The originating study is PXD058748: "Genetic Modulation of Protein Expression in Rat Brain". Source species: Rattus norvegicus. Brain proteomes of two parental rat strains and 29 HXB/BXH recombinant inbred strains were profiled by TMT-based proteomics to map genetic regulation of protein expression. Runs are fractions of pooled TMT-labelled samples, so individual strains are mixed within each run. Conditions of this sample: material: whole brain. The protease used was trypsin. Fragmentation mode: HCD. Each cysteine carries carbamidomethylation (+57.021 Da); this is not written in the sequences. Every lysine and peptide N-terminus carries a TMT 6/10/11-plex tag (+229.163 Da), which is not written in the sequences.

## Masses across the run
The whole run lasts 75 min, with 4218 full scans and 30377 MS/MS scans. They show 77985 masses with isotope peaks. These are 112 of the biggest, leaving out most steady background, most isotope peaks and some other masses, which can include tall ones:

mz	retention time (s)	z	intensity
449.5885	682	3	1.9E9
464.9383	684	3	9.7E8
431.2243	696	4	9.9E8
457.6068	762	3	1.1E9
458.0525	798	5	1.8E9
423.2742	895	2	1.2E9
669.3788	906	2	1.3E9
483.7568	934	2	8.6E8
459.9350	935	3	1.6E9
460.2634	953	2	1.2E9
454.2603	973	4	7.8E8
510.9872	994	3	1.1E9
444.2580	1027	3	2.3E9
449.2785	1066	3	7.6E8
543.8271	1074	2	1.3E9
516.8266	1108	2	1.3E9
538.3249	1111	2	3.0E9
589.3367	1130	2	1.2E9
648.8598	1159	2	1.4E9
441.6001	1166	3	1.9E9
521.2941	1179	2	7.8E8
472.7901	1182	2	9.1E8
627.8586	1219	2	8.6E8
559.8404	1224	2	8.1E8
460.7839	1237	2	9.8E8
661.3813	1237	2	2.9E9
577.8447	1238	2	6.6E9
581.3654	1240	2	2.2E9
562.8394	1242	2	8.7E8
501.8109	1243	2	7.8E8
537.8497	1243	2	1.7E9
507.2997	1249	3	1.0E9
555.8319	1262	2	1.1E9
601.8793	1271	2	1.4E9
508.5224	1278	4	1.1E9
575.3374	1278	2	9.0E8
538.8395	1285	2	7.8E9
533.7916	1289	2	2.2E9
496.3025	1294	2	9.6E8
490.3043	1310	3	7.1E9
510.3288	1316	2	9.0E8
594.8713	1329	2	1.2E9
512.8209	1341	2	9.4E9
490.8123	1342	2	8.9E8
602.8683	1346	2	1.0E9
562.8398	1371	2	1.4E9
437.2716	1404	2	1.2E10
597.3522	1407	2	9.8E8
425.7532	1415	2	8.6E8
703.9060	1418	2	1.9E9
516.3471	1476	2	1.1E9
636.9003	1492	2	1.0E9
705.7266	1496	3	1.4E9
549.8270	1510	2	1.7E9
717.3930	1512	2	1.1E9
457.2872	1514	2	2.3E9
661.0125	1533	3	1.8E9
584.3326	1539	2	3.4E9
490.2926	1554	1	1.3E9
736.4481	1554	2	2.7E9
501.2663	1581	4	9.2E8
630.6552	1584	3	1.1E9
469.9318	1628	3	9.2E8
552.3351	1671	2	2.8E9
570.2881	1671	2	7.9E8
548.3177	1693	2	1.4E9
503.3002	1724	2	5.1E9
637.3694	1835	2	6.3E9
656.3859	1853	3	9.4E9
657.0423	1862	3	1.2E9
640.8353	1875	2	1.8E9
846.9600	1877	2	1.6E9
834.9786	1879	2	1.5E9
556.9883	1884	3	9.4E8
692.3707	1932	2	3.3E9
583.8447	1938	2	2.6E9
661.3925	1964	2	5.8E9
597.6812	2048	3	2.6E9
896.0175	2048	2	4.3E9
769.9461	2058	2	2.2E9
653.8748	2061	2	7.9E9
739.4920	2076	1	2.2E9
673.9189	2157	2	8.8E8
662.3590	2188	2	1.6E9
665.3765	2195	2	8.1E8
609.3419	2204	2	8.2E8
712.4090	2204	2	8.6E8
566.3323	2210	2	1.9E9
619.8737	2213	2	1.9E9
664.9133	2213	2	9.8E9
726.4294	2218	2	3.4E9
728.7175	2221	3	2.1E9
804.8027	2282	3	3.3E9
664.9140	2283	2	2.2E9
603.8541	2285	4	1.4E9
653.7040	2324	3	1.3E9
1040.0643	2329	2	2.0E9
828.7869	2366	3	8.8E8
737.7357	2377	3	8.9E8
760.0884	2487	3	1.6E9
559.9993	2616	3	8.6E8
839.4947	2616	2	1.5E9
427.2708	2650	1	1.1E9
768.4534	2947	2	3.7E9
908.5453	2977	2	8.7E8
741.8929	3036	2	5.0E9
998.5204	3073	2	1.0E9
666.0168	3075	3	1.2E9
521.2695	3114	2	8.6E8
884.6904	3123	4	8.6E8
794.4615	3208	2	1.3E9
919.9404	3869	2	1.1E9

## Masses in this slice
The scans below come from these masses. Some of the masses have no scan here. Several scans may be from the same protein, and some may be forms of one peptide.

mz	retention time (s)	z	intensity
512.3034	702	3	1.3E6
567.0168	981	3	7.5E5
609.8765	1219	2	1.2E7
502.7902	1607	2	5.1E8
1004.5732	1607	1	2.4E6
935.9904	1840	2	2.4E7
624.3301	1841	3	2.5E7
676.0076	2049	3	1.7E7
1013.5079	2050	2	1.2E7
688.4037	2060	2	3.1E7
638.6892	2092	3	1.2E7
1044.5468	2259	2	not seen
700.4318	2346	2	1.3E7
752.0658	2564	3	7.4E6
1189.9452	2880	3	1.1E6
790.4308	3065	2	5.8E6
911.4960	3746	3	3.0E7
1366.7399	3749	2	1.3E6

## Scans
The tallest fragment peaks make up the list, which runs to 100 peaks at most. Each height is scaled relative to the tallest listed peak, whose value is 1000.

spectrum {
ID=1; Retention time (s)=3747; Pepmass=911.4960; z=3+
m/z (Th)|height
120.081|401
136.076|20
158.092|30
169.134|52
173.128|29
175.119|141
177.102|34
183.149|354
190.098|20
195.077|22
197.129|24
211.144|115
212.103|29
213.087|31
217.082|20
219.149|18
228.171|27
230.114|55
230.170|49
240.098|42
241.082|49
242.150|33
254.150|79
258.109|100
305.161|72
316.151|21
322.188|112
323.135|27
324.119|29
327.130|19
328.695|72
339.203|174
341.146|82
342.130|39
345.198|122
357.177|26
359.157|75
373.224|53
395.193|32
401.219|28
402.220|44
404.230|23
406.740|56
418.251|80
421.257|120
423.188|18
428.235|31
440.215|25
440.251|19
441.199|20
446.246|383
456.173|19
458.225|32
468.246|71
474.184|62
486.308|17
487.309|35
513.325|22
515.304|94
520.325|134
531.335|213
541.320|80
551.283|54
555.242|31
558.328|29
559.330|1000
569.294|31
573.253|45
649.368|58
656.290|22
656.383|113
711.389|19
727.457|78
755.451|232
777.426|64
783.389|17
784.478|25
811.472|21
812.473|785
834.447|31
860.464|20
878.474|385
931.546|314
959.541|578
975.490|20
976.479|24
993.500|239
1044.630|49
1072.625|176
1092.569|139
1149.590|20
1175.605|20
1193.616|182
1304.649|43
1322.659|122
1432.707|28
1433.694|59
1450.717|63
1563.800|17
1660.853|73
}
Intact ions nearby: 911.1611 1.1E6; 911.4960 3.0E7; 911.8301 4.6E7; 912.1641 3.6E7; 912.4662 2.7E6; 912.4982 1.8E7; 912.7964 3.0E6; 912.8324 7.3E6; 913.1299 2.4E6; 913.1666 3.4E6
Labelled peaks: 175.119 -> y1+ +R; 322.188 -> y2+ +F; 421.257 -> y3+ +V; 520.325 -> y4+ +V; 649.368 -> y5+ +E; 777.426 -> y6+ +Q; 878.474 -> y7+ +T; 993.500 -> y8+ +D; 1092.569 -> y9+ +V; 1193.616 -> y10+ +T; 1322.659 -> y11+ +E; 1450.717 -> y12+ +Q; 1563.800 -> y13+ +I; 1660.853 -> y14+ +P; 345.198 -> b1+ +D; 446.246 -> b2+ +T; 559.330 -> b3+ +L; 656.383 -> b4+ +P; 755.451 -> b5+ +V; 812.473 -> b6+ +G; 959.541 -> b7+ +F; 1072.625 -> b8+ +I; 158.092 -> y1-NH3+; 305.161 -> y2-NH3+; 404.230 -> y3-NH3+; 860.464 -> y7-H2O+; 975.490 -> y8-H2O+; 976.479 -> y8-NH3+; 1175.605 -> y10-H2O+; 1304.649 -> y11-H2O+; 1432.707 -> y12-H2O+; 1433.694 -> y12-NH3+; 428.235 -> b2-H2O+; 541.320 -> b3-H2O+; 418.251 -> a2+; 531.335 -> a3+; 727.457 -> a5+; 784.478 -> a6+; 931.546 -> a7+; 1044.630 -> a8+; 169.134 -> int. PV-CO; 183.149 -> int. LP-CO; 197.129 -> int. PV; 211.144 -> int. LP; 212.103 -> int. TQ-H2O; 217.082 -> int. DT; 230.114 -> int. TQ; 240.098 -> int. QE-H2O; 242.150 -> int. IQ; 254.150 -> int. PVG; 258.109 -> int. QE; 316.151 -> int. TVD; 339.203 -> int. PIQ; 341.146 -> int. QET-H2O; 357.177 -> int. QEV; 359.157 -> int. QET; 401.219 -> int. PVGF; 458.225 -> int. QETV; 468.246 -> int. PIQE; 474.184 -> int. DTQE; 569.294 -> int. PIQET; 120.081 -> Imm-F; 230.170 -> tag ion
Candidates:
1. DTLPVGFIPIQETVDTQEVVFR (prob. 0.99)
From: Multivesicular body subunit 12B (Mvb12b, A0ABK0L6V2)

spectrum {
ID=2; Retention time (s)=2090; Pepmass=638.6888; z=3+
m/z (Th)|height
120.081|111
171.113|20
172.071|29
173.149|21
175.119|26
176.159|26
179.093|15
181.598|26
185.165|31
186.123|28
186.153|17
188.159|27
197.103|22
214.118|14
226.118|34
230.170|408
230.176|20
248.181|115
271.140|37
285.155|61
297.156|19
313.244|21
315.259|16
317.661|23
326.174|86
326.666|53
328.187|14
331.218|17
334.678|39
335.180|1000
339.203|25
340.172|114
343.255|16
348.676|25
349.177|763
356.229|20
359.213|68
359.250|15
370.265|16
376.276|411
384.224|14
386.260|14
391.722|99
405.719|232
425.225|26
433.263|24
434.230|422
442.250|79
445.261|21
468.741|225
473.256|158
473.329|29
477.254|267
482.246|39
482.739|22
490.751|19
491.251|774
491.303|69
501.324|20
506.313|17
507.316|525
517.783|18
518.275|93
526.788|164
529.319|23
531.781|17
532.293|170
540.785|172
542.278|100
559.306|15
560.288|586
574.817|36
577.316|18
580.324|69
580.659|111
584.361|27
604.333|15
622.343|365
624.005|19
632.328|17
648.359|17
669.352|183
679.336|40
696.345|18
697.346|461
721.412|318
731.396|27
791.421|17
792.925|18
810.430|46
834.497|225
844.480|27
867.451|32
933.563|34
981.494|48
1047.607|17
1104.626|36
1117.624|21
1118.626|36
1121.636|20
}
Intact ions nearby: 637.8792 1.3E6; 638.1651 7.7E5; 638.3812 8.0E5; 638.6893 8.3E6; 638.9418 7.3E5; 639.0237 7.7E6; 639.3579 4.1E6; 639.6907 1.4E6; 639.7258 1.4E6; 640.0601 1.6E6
Labelled peaks: 376.276 -> y1+ +K; 507.316 -> y2+ +M; 622.343 -> y3+ +D; 721.412 -> y4+ +V; 834.497 -> y5+ +L; 933.563 -> y6+ +V; 1047.607 -> y7+ +N; 1104.626 -> y8+ +G; 359.213 -> b1+ +E; 473.256 -> b2+ +N; 560.288 -> b3+ +S; 697.346 -> b4+ +H; 349.177 -> b4++; 810.430 -> b5+ +L; 405.719 -> b5++; 867.451 -> b6+ +G; 434.230 -> b6++; 981.494 -> b7+ +N; 491.251 -> b7++; 540.785 -> b8++ +V; 359.250 -> y1-NH3+; 604.333 -> y3-H2O+; 542.278 -> b3-H2O+; 679.336 -> b4-H2O+; 340.172 -> b4-H2O++; 425.225 -> b6-H2O++; 482.246 -> b7-H2O++; 482.739 -> b7-NH3++; 531.781 -> b8-H2O++; 331.218 -> a1+; 445.261 -> a2+; 532.293 -> a3+; 669.352 -> a4+; 171.113 -> int. LG; 172.071 -> int. GN; 186.123 -> int. NV-CO; 214.118 -> int. NV; 271.140 -> int. GNV; 285.155 -> int. LGN; 328.187 -> int. LVD; 384.224 -> int. LGNV; 230.170 -> tag ion
Candidates:
1. ENSHLGNVLVDMK (prob. 0.99)
From: Multivesicular body subunit 12B (Mvb12b, A0ABK0L6V2)

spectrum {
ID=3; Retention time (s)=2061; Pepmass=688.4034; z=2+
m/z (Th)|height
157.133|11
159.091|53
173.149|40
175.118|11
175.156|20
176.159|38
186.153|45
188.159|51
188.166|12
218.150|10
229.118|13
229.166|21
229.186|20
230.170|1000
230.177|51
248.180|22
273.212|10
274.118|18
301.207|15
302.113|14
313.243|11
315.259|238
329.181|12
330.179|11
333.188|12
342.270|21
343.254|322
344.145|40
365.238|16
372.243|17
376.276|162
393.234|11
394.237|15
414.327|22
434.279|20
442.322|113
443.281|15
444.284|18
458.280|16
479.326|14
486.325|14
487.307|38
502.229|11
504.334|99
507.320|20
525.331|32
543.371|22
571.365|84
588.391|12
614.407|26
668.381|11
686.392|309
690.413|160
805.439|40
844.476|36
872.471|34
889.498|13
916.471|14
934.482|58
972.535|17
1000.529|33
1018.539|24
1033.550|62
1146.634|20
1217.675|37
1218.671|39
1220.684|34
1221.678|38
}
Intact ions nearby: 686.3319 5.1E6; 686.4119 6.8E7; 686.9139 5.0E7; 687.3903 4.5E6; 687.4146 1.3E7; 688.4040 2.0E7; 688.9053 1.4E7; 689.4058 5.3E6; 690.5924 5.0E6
Labelled peaks: 376.276 -> y1+ +K; 504.334 -> y2+ +Q; 690.413 -> y3+ +W; 805.439 -> y4+ +D; 934.482 -> y5+ +E; 1033.550 -> y6+ +V; 343.254 -> b1+ +I; 442.322 -> b2+ +V; 571.365 -> b3+ +E; 686.392 -> b4+ +D; 872.471 -> b5+ +W; 1000.529 -> b6+ +Q; 486.325 -> y2-H2O+; 487.307 -> y2-NH3+; 916.471 -> y5-H2O+; 668.381 -> b4-H2O+; 315.259 -> a1+; 414.327 -> a2+; 543.371 -> a3+; 844.476 -> a5+; 972.535 -> a6+; 229.118 -> int. VE; 274.118 -> int. DW-CO; 302.113 -> int. DW; 344.145 -> int. VED; 159.091 -> Imm-W; 230.170 -> tag ion
Candidates:
1. IVEDWQK (prob. 0.99)
From: Serine/threonine-protein kinase mTOR (Mtor, P42346)

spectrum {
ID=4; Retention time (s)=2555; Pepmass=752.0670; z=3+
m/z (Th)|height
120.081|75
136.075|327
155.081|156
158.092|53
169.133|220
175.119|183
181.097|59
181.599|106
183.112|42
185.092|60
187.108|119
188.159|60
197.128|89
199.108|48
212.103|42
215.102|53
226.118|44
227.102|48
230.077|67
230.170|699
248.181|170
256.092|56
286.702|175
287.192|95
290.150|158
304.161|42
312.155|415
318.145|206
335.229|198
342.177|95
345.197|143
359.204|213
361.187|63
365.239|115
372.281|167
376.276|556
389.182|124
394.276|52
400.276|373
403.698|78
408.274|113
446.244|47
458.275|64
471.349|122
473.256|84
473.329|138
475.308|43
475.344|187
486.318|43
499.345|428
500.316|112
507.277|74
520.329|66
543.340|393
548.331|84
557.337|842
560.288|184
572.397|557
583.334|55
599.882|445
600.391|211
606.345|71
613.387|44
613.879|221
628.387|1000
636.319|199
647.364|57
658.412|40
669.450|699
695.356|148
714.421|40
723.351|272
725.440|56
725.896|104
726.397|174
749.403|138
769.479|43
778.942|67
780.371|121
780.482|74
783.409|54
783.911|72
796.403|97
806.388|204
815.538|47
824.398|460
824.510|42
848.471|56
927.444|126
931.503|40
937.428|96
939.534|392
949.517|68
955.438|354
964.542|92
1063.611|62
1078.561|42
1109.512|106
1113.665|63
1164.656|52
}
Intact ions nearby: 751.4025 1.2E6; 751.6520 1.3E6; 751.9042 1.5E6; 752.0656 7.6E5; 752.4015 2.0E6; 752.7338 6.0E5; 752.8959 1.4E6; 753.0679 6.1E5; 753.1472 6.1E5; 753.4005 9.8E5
Labelled peaks: 376.276 -> y1+ +K; 475.344 -> y2+ +V; 572.397 -> y3+ +P; 286.702 -> y3++; 669.450 -> y4+ +P; 335.229 -> y4++; 446.244 -> b2+ +ES; 560.288 -> b3+ +N; 723.351 -> b4+ +Y; 824.398 -> b5+ +T; 955.438 -> b6+ +M; 1109.512 -> b8+ +PG; 780.482 -> y5-H2O+; 806.388 -> b5-H2O+; 937.428 -> b6-H2O+; 695.356 -> a4+; 796.403 -> a5+; 927.444 -> a6+; 318.145 -> int. PGY; 389.182 -> int. PGYA; 136.075 -> Imm-Y; 230.170 -> tag ion
Candidates:
1. ESNYTMPGYALEPPVK (prob. 0.99)
From: Deaminated glutathione amidase (Nit1, Q7TQ94)

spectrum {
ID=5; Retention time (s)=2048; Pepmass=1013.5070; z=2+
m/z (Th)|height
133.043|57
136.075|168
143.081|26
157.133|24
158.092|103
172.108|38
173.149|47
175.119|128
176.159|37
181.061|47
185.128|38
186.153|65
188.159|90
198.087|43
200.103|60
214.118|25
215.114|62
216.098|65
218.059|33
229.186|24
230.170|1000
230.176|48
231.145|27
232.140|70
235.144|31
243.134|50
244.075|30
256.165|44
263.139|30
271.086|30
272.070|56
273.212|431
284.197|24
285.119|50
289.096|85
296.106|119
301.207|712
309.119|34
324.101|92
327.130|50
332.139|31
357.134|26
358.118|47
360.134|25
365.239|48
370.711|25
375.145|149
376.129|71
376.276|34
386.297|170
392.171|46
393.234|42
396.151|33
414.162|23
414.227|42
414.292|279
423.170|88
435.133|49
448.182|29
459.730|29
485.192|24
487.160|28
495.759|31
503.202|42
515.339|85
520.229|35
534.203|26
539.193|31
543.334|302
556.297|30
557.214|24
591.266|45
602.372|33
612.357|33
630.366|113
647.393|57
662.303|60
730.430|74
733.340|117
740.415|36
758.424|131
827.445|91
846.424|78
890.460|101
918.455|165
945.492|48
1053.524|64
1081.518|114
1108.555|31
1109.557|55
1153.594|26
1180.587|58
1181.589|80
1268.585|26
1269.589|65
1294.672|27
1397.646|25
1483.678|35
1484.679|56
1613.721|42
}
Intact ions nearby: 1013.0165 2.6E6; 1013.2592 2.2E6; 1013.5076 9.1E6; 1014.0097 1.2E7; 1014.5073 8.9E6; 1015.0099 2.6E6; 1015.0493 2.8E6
Labelled peaks: 175.119 -> y1+ +R; 232.140 -> y2+ +G; 392.171 -> y3+ +C; 520.229 -> y4+ +Q; 591.266 -> y5+ +A; 662.303 -> y6+ +A; 733.340 -> y7+ +A; 846.424 -> y8+ +I; 945.492 -> y9+ +V; 1108.555 -> y10+ +Y; 1268.585 -> y11+ +C; 1483.678 -> y13+ +SQ; 301.207 -> b1+ +A; 414.292 -> b2+ +I; 543.334 -> b3+ +E; 630.366 -> b4+ +S; 758.424 -> b5+ +Q; 918.455 -> b6+ +C; 1081.518 -> b7+ +Y; 1180.587 -> b8+ +V; 158.092 -> y1-NH3+; 215.114 -> y2-NH3+; 375.145 -> y3-NH3+; 503.202 -> y4-NH3+; 612.357 -> b4-H2O+; 740.415 -> b5-H2O+; 273.212 -> a1+; 386.297 -> a2+; 515.339 -> a3+; 602.372 -> a4+; 730.430 -> a5+; 890.460 -> a6+; 1053.524 -> a7+; 143.081 -> int. AA; 157.133 -> int. IA-CO; 172.108 -> int. AQ-CO; 185.128 -> int. IA; 198.087 -> int. SQ-H2O; 200.103 -> int. AQ; 214.118 -> int. AAA; 216.098 -> int. SQ; 218.059 -> int. CG; 235.144 -> int. YV-CO; 243.134 -> int. IE; 256.165 -> int. IAA; 263.139 -> int. YV; 284.197 -> int. VIA; 289.096 -> int. QC; 296.106 -> int. CY-CO; 324.101 -> int. CY; 358.118 -> int. SQC-H2O; 360.134 -> int. AQC; 376.129 -> int. SQC; 423.170 -> int. CYV; 539.193 -> int. SQCY; 133.043 -> Imm-C(cam); 136.075 -> Imm-Y; 230.170 -> tag ion; 1181.589 -> b8+ isotope; 1484.679 -> y13+ isotope
Candidates:
1. AIESQCYVIAAAQCGR (prob. 0.99)
From: Deaminated glutathione amidase (Nit1, Q7TQ94)

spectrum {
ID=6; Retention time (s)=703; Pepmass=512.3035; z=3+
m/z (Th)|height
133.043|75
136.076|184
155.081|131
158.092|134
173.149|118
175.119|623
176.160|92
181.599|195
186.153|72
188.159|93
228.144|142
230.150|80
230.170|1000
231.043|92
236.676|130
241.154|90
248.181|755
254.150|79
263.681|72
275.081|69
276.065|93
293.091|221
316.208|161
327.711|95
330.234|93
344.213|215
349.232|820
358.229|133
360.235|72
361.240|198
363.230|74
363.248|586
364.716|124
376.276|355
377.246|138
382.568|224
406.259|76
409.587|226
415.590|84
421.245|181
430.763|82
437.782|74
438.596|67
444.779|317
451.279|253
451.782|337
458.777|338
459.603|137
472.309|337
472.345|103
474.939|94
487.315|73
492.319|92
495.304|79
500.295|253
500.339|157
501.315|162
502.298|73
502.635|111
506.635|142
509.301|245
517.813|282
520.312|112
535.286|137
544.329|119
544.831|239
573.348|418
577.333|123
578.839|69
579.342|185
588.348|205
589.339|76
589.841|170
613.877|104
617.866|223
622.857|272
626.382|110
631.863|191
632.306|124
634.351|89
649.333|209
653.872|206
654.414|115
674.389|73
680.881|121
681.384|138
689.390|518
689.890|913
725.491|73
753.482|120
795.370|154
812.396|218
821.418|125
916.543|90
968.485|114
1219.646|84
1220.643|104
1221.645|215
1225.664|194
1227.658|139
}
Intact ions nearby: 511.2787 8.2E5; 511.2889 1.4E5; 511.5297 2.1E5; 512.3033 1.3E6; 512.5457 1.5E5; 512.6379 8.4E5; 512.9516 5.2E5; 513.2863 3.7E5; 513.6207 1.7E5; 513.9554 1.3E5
Labelled peaks: 175.119 -> y1+ +R; 535.286 -> y5+; 634.351 -> y6+ +V; 589.339 -> y9++ +KGE; 358.229 -> b1+ +Q; 451.279 -> b4++ +KGE; 544.329 -> b6++ +VS; 158.092 -> y1-NH3+; 578.839 -> b7-H2O++; 330.234 -> a1+; 230.170 -> tag ion
Candidates:
1. QKGEVSSSVR (prob. 0.90)
From: Similar to alpha4-b protein (Predicted) (Igbp1b, A6IMM1)

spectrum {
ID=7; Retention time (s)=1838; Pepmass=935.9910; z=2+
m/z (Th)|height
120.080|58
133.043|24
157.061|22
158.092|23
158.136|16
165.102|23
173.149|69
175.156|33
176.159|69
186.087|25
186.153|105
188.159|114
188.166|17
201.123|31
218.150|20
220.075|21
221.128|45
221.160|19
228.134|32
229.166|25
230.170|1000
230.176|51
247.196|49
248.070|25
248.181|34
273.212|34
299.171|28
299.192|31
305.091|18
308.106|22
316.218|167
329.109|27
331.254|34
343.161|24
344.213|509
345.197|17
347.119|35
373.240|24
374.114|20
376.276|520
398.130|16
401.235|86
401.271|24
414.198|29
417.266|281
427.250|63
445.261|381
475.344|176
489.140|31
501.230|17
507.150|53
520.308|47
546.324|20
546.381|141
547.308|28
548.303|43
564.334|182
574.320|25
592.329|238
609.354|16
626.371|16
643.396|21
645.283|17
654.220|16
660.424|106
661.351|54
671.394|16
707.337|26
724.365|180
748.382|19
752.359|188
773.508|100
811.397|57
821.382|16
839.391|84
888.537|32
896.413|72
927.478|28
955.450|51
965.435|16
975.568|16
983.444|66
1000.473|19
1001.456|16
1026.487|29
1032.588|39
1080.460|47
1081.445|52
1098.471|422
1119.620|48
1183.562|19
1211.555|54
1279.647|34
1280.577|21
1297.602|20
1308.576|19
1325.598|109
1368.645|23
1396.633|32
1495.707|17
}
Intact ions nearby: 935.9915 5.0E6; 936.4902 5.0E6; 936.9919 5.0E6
Labelled peaks: 376.276 -> y1+ +K; 475.344 -> y2+ +V; 546.381 -> y3+ +A; 660.424 -> y4+ +N; 773.508 -> y5+ +L; 888.537 -> y6+ +D; 975.568 -> y7+ +S; 1032.588 -> y8+ +G; 1119.620 -> y9+ +S; 1279.647 -> y10+ +C; 344.213 -> b1+ +N; 445.261 -> b2+ +T; 592.329 -> b3+ +F; 752.359 -> b4+ +C; 839.391 -> b5+ +S; 896.413 -> b6+ +G; 983.444 -> b7+ +S; 1098.471 -> b8+ +D; 1211.555 -> b9+ +L; 1325.598 -> b10+ +N; 1396.633 -> b11+ +A; 1495.707 -> b12+ +V; 643.396 -> y4-NH3+; 427.250 -> b2-H2O+; 574.320 -> b3-H2O+; 821.382 -> b5-H2O+; 965.435 -> b7-H2O+; 1080.460 -> b8-H2O+; 1081.445 -> b8-NH3+; 1308.576 -> b10-NH3+; 316.218 -> a1+; 417.266 -> a2+; 564.334 -> a3+; 724.365 -> a4+; 811.397 -> a5+; 955.450 -> a7+; 1183.562 -> a9+; 1297.602 -> a10+; 1368.645 -> a11+; 927.478 -> precursor-NH3++; 158.092 -> int. NA-CO; 186.087 -> int. NA; 220.075 -> int. CS-CO; 228.134 -> int. LN; 248.070 -> int. CS; 299.171 -> int. LNA; 305.091 -> int. CSG; 308.106 -> int. FC; 343.161 -> int. DLN; 347.119 -> int. SGSD; 414.198 -> int. DLNA; 120.080 -> Imm-F; 133.043 -> Imm-C(cam); 230.170 -> tag ion
Candidates:
1. NTFCSGSDLNAVK (prob. 0.99)
From: Ethylmalonyl-CoA decarboxylase (Echdc1, Q6AYG5)

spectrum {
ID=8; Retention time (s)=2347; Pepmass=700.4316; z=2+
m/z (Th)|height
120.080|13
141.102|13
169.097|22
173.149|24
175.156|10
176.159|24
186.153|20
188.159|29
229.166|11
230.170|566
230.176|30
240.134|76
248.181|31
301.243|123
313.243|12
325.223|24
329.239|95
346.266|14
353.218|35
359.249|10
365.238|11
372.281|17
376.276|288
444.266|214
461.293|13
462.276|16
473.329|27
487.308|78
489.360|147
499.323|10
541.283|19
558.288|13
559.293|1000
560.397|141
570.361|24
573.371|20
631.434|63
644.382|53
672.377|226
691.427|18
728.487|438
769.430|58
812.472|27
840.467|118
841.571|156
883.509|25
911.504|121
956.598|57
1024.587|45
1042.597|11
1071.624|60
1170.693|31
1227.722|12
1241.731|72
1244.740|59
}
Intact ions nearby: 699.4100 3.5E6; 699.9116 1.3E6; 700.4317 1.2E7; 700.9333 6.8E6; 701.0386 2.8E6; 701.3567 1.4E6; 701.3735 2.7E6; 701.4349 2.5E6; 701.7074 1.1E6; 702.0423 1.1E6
Labelled peaks: 376.276 -> y1+ +K; 489.360 -> y2+ +L; 560.397 -> y3+ +A; 631.434 -> y4+ +A; 728.487 -> y5+ +P; 841.571 -> y6+ +L; 956.598 -> y7+ +D; 1071.624 -> y8+ +D; 329.239 -> b1+ +V; 444.266 -> b2+ +D; 559.293 -> b3+ +D; 672.377 -> b4+ +L; 769.430 -> b5+ +P; 840.467 -> b6+ +A; 911.504 -> b7+ +A; 1024.587 -> b8+ +L; 359.249 -> y1-NH3+; 541.283 -> b3-H2O+; 301.243 -> a1+; 644.382 -> a4+; 812.472 -> a6+; 883.509 -> a7+; 691.427 -> precursor-H2O++; 141.102 -> int. PA-CO; 169.097 -> int. PA; 240.134 -> int. PAA; 353.218 -> int. LPAA; 230.170 -> tag ion
Candidates:
1. VDDLPAALK (prob. 0.99)
From: Protein GOLM2 (Golm2, D3ZW58)

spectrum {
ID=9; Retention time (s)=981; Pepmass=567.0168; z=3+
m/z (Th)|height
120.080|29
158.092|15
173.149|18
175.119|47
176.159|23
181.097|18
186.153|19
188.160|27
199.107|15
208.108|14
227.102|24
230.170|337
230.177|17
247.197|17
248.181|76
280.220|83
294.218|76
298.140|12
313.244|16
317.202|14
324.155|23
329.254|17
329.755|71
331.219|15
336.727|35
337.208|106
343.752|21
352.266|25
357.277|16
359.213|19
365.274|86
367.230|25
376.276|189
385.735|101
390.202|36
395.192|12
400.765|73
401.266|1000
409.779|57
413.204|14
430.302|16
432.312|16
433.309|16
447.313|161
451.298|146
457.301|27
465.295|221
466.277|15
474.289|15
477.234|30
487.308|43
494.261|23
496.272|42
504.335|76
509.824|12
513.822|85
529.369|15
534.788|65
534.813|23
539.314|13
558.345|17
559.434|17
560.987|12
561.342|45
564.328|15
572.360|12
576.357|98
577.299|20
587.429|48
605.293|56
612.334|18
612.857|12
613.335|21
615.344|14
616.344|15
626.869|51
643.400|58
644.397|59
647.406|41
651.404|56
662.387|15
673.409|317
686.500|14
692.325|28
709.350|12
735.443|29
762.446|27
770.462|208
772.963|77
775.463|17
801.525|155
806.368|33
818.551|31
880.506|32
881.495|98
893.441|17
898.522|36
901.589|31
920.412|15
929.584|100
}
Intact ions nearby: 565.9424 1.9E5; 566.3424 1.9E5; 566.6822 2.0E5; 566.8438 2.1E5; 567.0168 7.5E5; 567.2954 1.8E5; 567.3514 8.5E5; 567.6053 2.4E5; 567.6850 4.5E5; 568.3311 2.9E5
Labelled peaks: 376.276 -> y1+ +K; 447.313 -> y2+ +A; 576.357 -> y3+ +E; 673.409 -> y4+ +P; 337.208 -> y4++; 770.462 -> y5+ +P; 385.735 -> y5++; 898.522 -> y6+ +Q; 587.429 -> b1+ +K; 294.218 -> b1++; 686.500 -> b2+ +V; 343.752 -> b2++; 801.525 -> b3+ +D; 401.266 -> b3++; 929.584 -> b4+ +Q; 465.295 -> b4++; 513.822 -> b5++ +P; 626.869 -> b7++ +PE; 662.387 -> b8++ +A; 558.345 -> y3-H2O+; 880.506 -> y6-H2O+; 881.495 -> y6-NH3+; 559.434 -> a1+; 901.589 -> a4+; 561.342 -> precursor-NH3+++; 199.107 -> int. PE-CO; 227.102 -> int. PE; 298.140 -> int. PEA; 324.155 -> int. PPE; 395.192 -> int. PPEA; 230.170 -> tag ion
Candidates:
1. KVDQPPEAK (prob. 0.99)
From: Heat shock protein 105 kDa (Hsph1, Q66HA8)

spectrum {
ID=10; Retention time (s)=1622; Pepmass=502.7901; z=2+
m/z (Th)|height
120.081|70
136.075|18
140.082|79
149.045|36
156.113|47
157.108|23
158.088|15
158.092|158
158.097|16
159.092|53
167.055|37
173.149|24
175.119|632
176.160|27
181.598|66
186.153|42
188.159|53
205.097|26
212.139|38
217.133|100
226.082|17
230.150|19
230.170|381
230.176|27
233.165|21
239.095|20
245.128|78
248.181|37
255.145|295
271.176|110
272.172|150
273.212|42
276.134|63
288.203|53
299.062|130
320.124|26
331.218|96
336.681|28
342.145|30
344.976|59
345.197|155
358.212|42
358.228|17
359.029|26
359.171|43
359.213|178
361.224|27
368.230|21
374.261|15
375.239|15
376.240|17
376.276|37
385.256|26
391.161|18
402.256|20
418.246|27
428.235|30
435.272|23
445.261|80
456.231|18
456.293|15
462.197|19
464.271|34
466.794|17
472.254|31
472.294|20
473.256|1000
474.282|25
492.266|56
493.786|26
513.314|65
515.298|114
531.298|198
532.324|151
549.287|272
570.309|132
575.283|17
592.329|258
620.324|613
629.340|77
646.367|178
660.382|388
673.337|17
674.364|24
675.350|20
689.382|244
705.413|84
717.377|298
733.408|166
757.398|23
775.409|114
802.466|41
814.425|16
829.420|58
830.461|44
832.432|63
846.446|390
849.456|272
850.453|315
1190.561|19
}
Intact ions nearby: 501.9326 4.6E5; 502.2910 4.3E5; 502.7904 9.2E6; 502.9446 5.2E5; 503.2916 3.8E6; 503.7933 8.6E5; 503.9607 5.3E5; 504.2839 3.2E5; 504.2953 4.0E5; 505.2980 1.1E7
Labelled peaks: 175.119 -> y1+ +R; 272.172 -> y2+ +P; 385.256 -> y3+ +I; 456.293 -> y4+ +A; 513.314 -> y5+ +G; 660.382 -> y6+ +F; 345.197 -> b1+ +D; 492.266 -> b2+ +F; 549.287 -> b3+ +G; 620.324 -> b4+ +A; 733.408 -> b5+ +I; 830.461 -> b6+ +P; 157.108 -> y1-H2O+; 158.092 -> y1-NH3+; 255.145 -> y2-NH3+; 368.230 -> y3-NH3+; 464.271 -> a2+; 592.329 -> a4+; 705.413 -> a5+; 802.466 -> a6+; 493.786 -> precursor-H2O++; 276.134 -> int. FGA; 120.081 -> Imm-F; 230.170 -> tag ion
Candidates:
1. DFGAIPR (prob. 0.99)
From: Dihydropyrimidinase-related protein 5 (Dpysl5, Q9JHU0)

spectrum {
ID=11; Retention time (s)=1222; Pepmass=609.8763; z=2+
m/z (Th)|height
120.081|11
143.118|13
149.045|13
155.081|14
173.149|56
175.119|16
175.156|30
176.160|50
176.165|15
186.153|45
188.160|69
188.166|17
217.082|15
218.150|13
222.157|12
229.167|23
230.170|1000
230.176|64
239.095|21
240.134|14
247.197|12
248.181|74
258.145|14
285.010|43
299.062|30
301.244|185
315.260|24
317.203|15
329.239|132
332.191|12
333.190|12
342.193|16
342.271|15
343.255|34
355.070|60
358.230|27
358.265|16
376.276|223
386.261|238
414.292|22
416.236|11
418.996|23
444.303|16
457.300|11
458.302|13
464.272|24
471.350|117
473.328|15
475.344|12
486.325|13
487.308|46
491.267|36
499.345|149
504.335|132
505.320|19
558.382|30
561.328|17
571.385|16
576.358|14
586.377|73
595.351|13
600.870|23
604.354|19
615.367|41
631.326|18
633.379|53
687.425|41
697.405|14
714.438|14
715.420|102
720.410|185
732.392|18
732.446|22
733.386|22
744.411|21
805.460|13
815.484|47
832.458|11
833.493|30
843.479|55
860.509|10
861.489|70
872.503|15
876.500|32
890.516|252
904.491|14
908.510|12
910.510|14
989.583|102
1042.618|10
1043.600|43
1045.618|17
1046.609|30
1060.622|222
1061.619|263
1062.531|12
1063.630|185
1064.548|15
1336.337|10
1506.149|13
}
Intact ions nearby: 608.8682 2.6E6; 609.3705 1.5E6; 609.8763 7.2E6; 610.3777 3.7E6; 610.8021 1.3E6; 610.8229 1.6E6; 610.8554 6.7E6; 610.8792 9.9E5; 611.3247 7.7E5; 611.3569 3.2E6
Labelled peaks: 376.276 -> y1+ +K; 504.335 -> y2+ +Q; 633.379 -> y3+ +E; 720.410 -> y4+ +S; 833.493 -> y5+ +I; 890.516 -> y6+ +G; 329.239 -> b1+ +V; 386.261 -> b2+ +G; 499.345 -> b3+ +I; 586.377 -> b4+ +S; 715.420 -> b5+ +E; 843.479 -> b6+ +Q; 486.325 -> y2-H2O+; 487.308 -> y2-NH3+; 615.367 -> y3-H2O+; 815.484 -> y5-H2O+; 872.503 -> y6-H2O+; 697.405 -> b5-H2O+; 301.244 -> a1+; 358.265 -> a2+; 471.350 -> a3+; 558.382 -> a4+; 687.425 -> a5+; 600.870 -> precursor-H2O++; 240.134 -> int. GIS-H2O; 258.145 -> int. GIS; 230.170 -> tag ion
Candidates:
1. VGISEQK (prob. 0.99)
From: E3 SUMO-protein ligase RanBP2 (Ranbp2, A0A8I5YC36)

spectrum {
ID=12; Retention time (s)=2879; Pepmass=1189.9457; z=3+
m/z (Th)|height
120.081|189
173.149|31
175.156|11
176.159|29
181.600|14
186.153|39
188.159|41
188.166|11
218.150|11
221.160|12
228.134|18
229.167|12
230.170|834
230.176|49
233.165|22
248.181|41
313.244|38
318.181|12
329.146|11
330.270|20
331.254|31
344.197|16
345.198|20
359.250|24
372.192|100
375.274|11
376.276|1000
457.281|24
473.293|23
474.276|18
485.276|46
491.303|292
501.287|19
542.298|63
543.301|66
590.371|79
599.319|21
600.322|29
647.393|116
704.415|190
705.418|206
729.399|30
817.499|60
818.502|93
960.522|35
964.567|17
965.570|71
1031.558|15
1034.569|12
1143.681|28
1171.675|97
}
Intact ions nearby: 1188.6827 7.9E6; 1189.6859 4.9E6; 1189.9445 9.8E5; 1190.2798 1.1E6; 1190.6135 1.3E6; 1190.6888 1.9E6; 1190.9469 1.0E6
Labelled peaks: 376.276 -> y1+ +K; 345.198 -> b1+ +D; 501.287 -> b3+ +GV; 729.399 -> b5+ +LD; 359.250 -> y1-NH3+; 473.293 -> a3+; 230.170 -> tag ion
Candidates:
1. DGVLDSVTDQDSKDSTYSMSSTLSLTK (prob. 0.60)
2. WPYQNGFTFHTWLRM(+15.99)DPVNNINVDK picked at isotope +1 (prob. 0.15)
From: Ig kappa chain C region, A allele (P01836), if the peptide is right

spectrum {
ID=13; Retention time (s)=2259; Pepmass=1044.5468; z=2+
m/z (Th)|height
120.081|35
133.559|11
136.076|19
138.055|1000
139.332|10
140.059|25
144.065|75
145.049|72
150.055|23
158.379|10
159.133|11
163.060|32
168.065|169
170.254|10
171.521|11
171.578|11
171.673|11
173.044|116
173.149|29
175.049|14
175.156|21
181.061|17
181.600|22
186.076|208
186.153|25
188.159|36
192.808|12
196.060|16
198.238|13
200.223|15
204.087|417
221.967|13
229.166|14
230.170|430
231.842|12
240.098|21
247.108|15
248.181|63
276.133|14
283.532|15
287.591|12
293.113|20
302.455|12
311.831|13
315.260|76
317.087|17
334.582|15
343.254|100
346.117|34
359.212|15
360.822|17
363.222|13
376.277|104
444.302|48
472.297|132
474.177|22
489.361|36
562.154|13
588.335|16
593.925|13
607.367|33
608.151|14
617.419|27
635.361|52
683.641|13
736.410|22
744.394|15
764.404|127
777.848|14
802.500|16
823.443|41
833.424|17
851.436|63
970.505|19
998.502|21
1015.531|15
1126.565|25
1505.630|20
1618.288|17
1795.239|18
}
Labelled peaks: 376.277 -> y1+ +K; 489.361 -> y2+ +I; 617.419 -> y3+ +Q; 802.500 -> y5+ +GQ; 343.254 -> b1+ +L; 472.297 -> b2+ +E; 635.361 -> b3+ +Y; 764.404 -> b4+ +E; 851.436 -> b5+ +S; 998.502 -> b6+ +F; 1126.565 -> b7+ +Q; 833.424 -> b5-H2O+; 315.260 -> a1+; 444.302 -> a2+; 607.367 -> a3+; 736.410 -> a4+; 823.443 -> a5+; 970.505 -> a6+; 346.117 -> int. QCG; 474.177 -> int. QCGQ; 120.081 -> Imm-F; 136.076 -> Imm-Y; 230.170 -> tag ion
Candidates:
1. LEYESFQCGQQIK (prob. 0.99)
From: Protein GOLM2 (Golm2, D3ZW58)

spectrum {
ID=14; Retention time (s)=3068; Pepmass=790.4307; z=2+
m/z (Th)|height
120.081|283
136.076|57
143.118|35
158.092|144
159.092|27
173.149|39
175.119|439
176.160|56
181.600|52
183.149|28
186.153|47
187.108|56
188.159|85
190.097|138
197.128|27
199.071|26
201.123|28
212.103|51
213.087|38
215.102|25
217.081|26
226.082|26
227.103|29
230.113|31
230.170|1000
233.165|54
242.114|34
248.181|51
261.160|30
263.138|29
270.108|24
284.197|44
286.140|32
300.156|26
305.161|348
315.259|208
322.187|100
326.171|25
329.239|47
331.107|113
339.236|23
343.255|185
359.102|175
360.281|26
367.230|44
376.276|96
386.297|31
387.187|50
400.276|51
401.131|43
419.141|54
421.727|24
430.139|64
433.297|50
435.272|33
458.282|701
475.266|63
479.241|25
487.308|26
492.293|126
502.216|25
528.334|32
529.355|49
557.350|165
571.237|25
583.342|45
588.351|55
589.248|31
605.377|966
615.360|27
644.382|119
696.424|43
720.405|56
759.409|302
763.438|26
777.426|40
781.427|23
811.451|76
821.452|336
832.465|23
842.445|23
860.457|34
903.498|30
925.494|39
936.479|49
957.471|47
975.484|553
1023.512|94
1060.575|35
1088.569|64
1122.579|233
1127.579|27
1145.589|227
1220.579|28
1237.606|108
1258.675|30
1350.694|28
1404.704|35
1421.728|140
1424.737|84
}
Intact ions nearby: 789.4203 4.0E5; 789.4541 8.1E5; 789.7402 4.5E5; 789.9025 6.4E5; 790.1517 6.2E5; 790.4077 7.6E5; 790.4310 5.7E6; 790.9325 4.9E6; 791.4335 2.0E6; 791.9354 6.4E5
Labelled peaks: 175.119 -> y1+ +R; 322.187 -> y2+ +F; 435.272 -> y3+ +I; 492.293 -> y4+ +G; 605.377 -> y5+ +L; 720.405 -> y6+ +D; 821.452 -> y7+ +T; 936.479 -> y8+ +D; 1023.512 -> y9+ +S; 1122.579 -> y10+ +V; 1237.606 -> y11+ +D; 343.255 -> b1+ +I; 458.282 -> b2+ +D; 557.350 -> b3+ +V; 644.382 -> b4+ +S; 759.409 -> b5+ +D; 860.457 -> b6+ +T; 975.484 -> b7+ +D; 1088.569 -> b8+ +L; 1145.589 -> b9+ +G; 1258.675 -> b10+ +I; 158.092 -> y1-NH3+; 305.161 -> y2-NH3+; 475.266 -> y4-NH3+; 588.351 -> y5-NH3+; 1220.579 -> y11-NH3+; 842.445 -> b6-H2O+; 957.471 -> b7-H2O+; 1127.579 -> b9-H2O+; 315.259 -> a1+; 529.355 -> a3+; 832.465 -> a6+; 1060.575 -> a8+; 781.427 -> precursor-H2O++; 187.108 -> int. VS; 199.071 -> int. DT-H2O; 215.102 -> int. DV; 217.081 -> int. DT; 233.165 -> int. IF-CO; 261.160 -> int. IF; 284.197 -> int. LGI; 286.140 -> int. DLG; 387.187 -> int. TDLG; 419.141 -> int. SDTD; 120.081 -> Imm-F; 230.170 -> tag ion
Candidates:
1. IDVSDTDLGIFR (prob. 0.99)
From: SID1 transmembrane family member 1 (Sidt1, Q6Q3F5)

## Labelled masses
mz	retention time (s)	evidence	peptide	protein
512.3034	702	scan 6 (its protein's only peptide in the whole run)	QKGEVSSSVR	Igbp1b (rests on one peptide)
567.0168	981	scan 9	KVDQPPEAK	Hsph1
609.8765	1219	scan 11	VGISEQK	Ranbp2
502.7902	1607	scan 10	DFGAIPR	Dpysl5
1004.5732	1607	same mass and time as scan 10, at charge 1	DFGAIPR	Dpysl5
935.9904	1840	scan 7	NTFCSGSDLNAVK	Echdc1
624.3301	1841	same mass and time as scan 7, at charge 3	NTFCSGSDLNAVK	Echdc1
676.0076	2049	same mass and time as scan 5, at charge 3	AIESQCYVIAAAQCGR	Nit1
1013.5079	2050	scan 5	AIESQCYVIAAAQCGR	Nit1
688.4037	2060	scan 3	IVEDWQK	Mtor
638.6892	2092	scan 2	ENSHLGNVLVDMK	Mvb12b
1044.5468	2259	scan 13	LEYESFQCGQQIK	Golm2
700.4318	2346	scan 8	VDDLPAALK	Golm2
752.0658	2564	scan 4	ESNYTMPGYALEPPVK	Nit1
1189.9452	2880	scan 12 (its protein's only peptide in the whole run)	DGVLDSVTDQDSKDSTYSMSSTLSLTK (uncertain)	Ig kappa chain C region, A allele (P01836), if the peptide is right (rests on one peptide)
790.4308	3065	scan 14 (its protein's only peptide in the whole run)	IDVSDTDLGIFR	Sidt1 (rests on one peptide)
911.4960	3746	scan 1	DTLPVGFIPIQETVDTQEVVFR	Mvb12b
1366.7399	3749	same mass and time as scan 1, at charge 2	DTLPVGFIPIQETVDTQEVVFR	Mvb12b

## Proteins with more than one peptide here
- Scans 1 and 2: 2 peptides of Multivesicular body subunit 12B (Mvb12b, A0ABK0L6V2). These scans cover residues 105-117 and 123-144 of its 321 residues.
- Scans 4 and 5: 2 peptides of Deaminated glutathione amidase (Nit1, Q7TQ94). These scans cover residues 178-193 and 247-262 of its 327 residues.
- Scans 8 and 13: 2 peptides of Protein GOLM2 (Golm2, D3ZW58). These scans cover residues 158-170 and 261-269 of its 435 residues.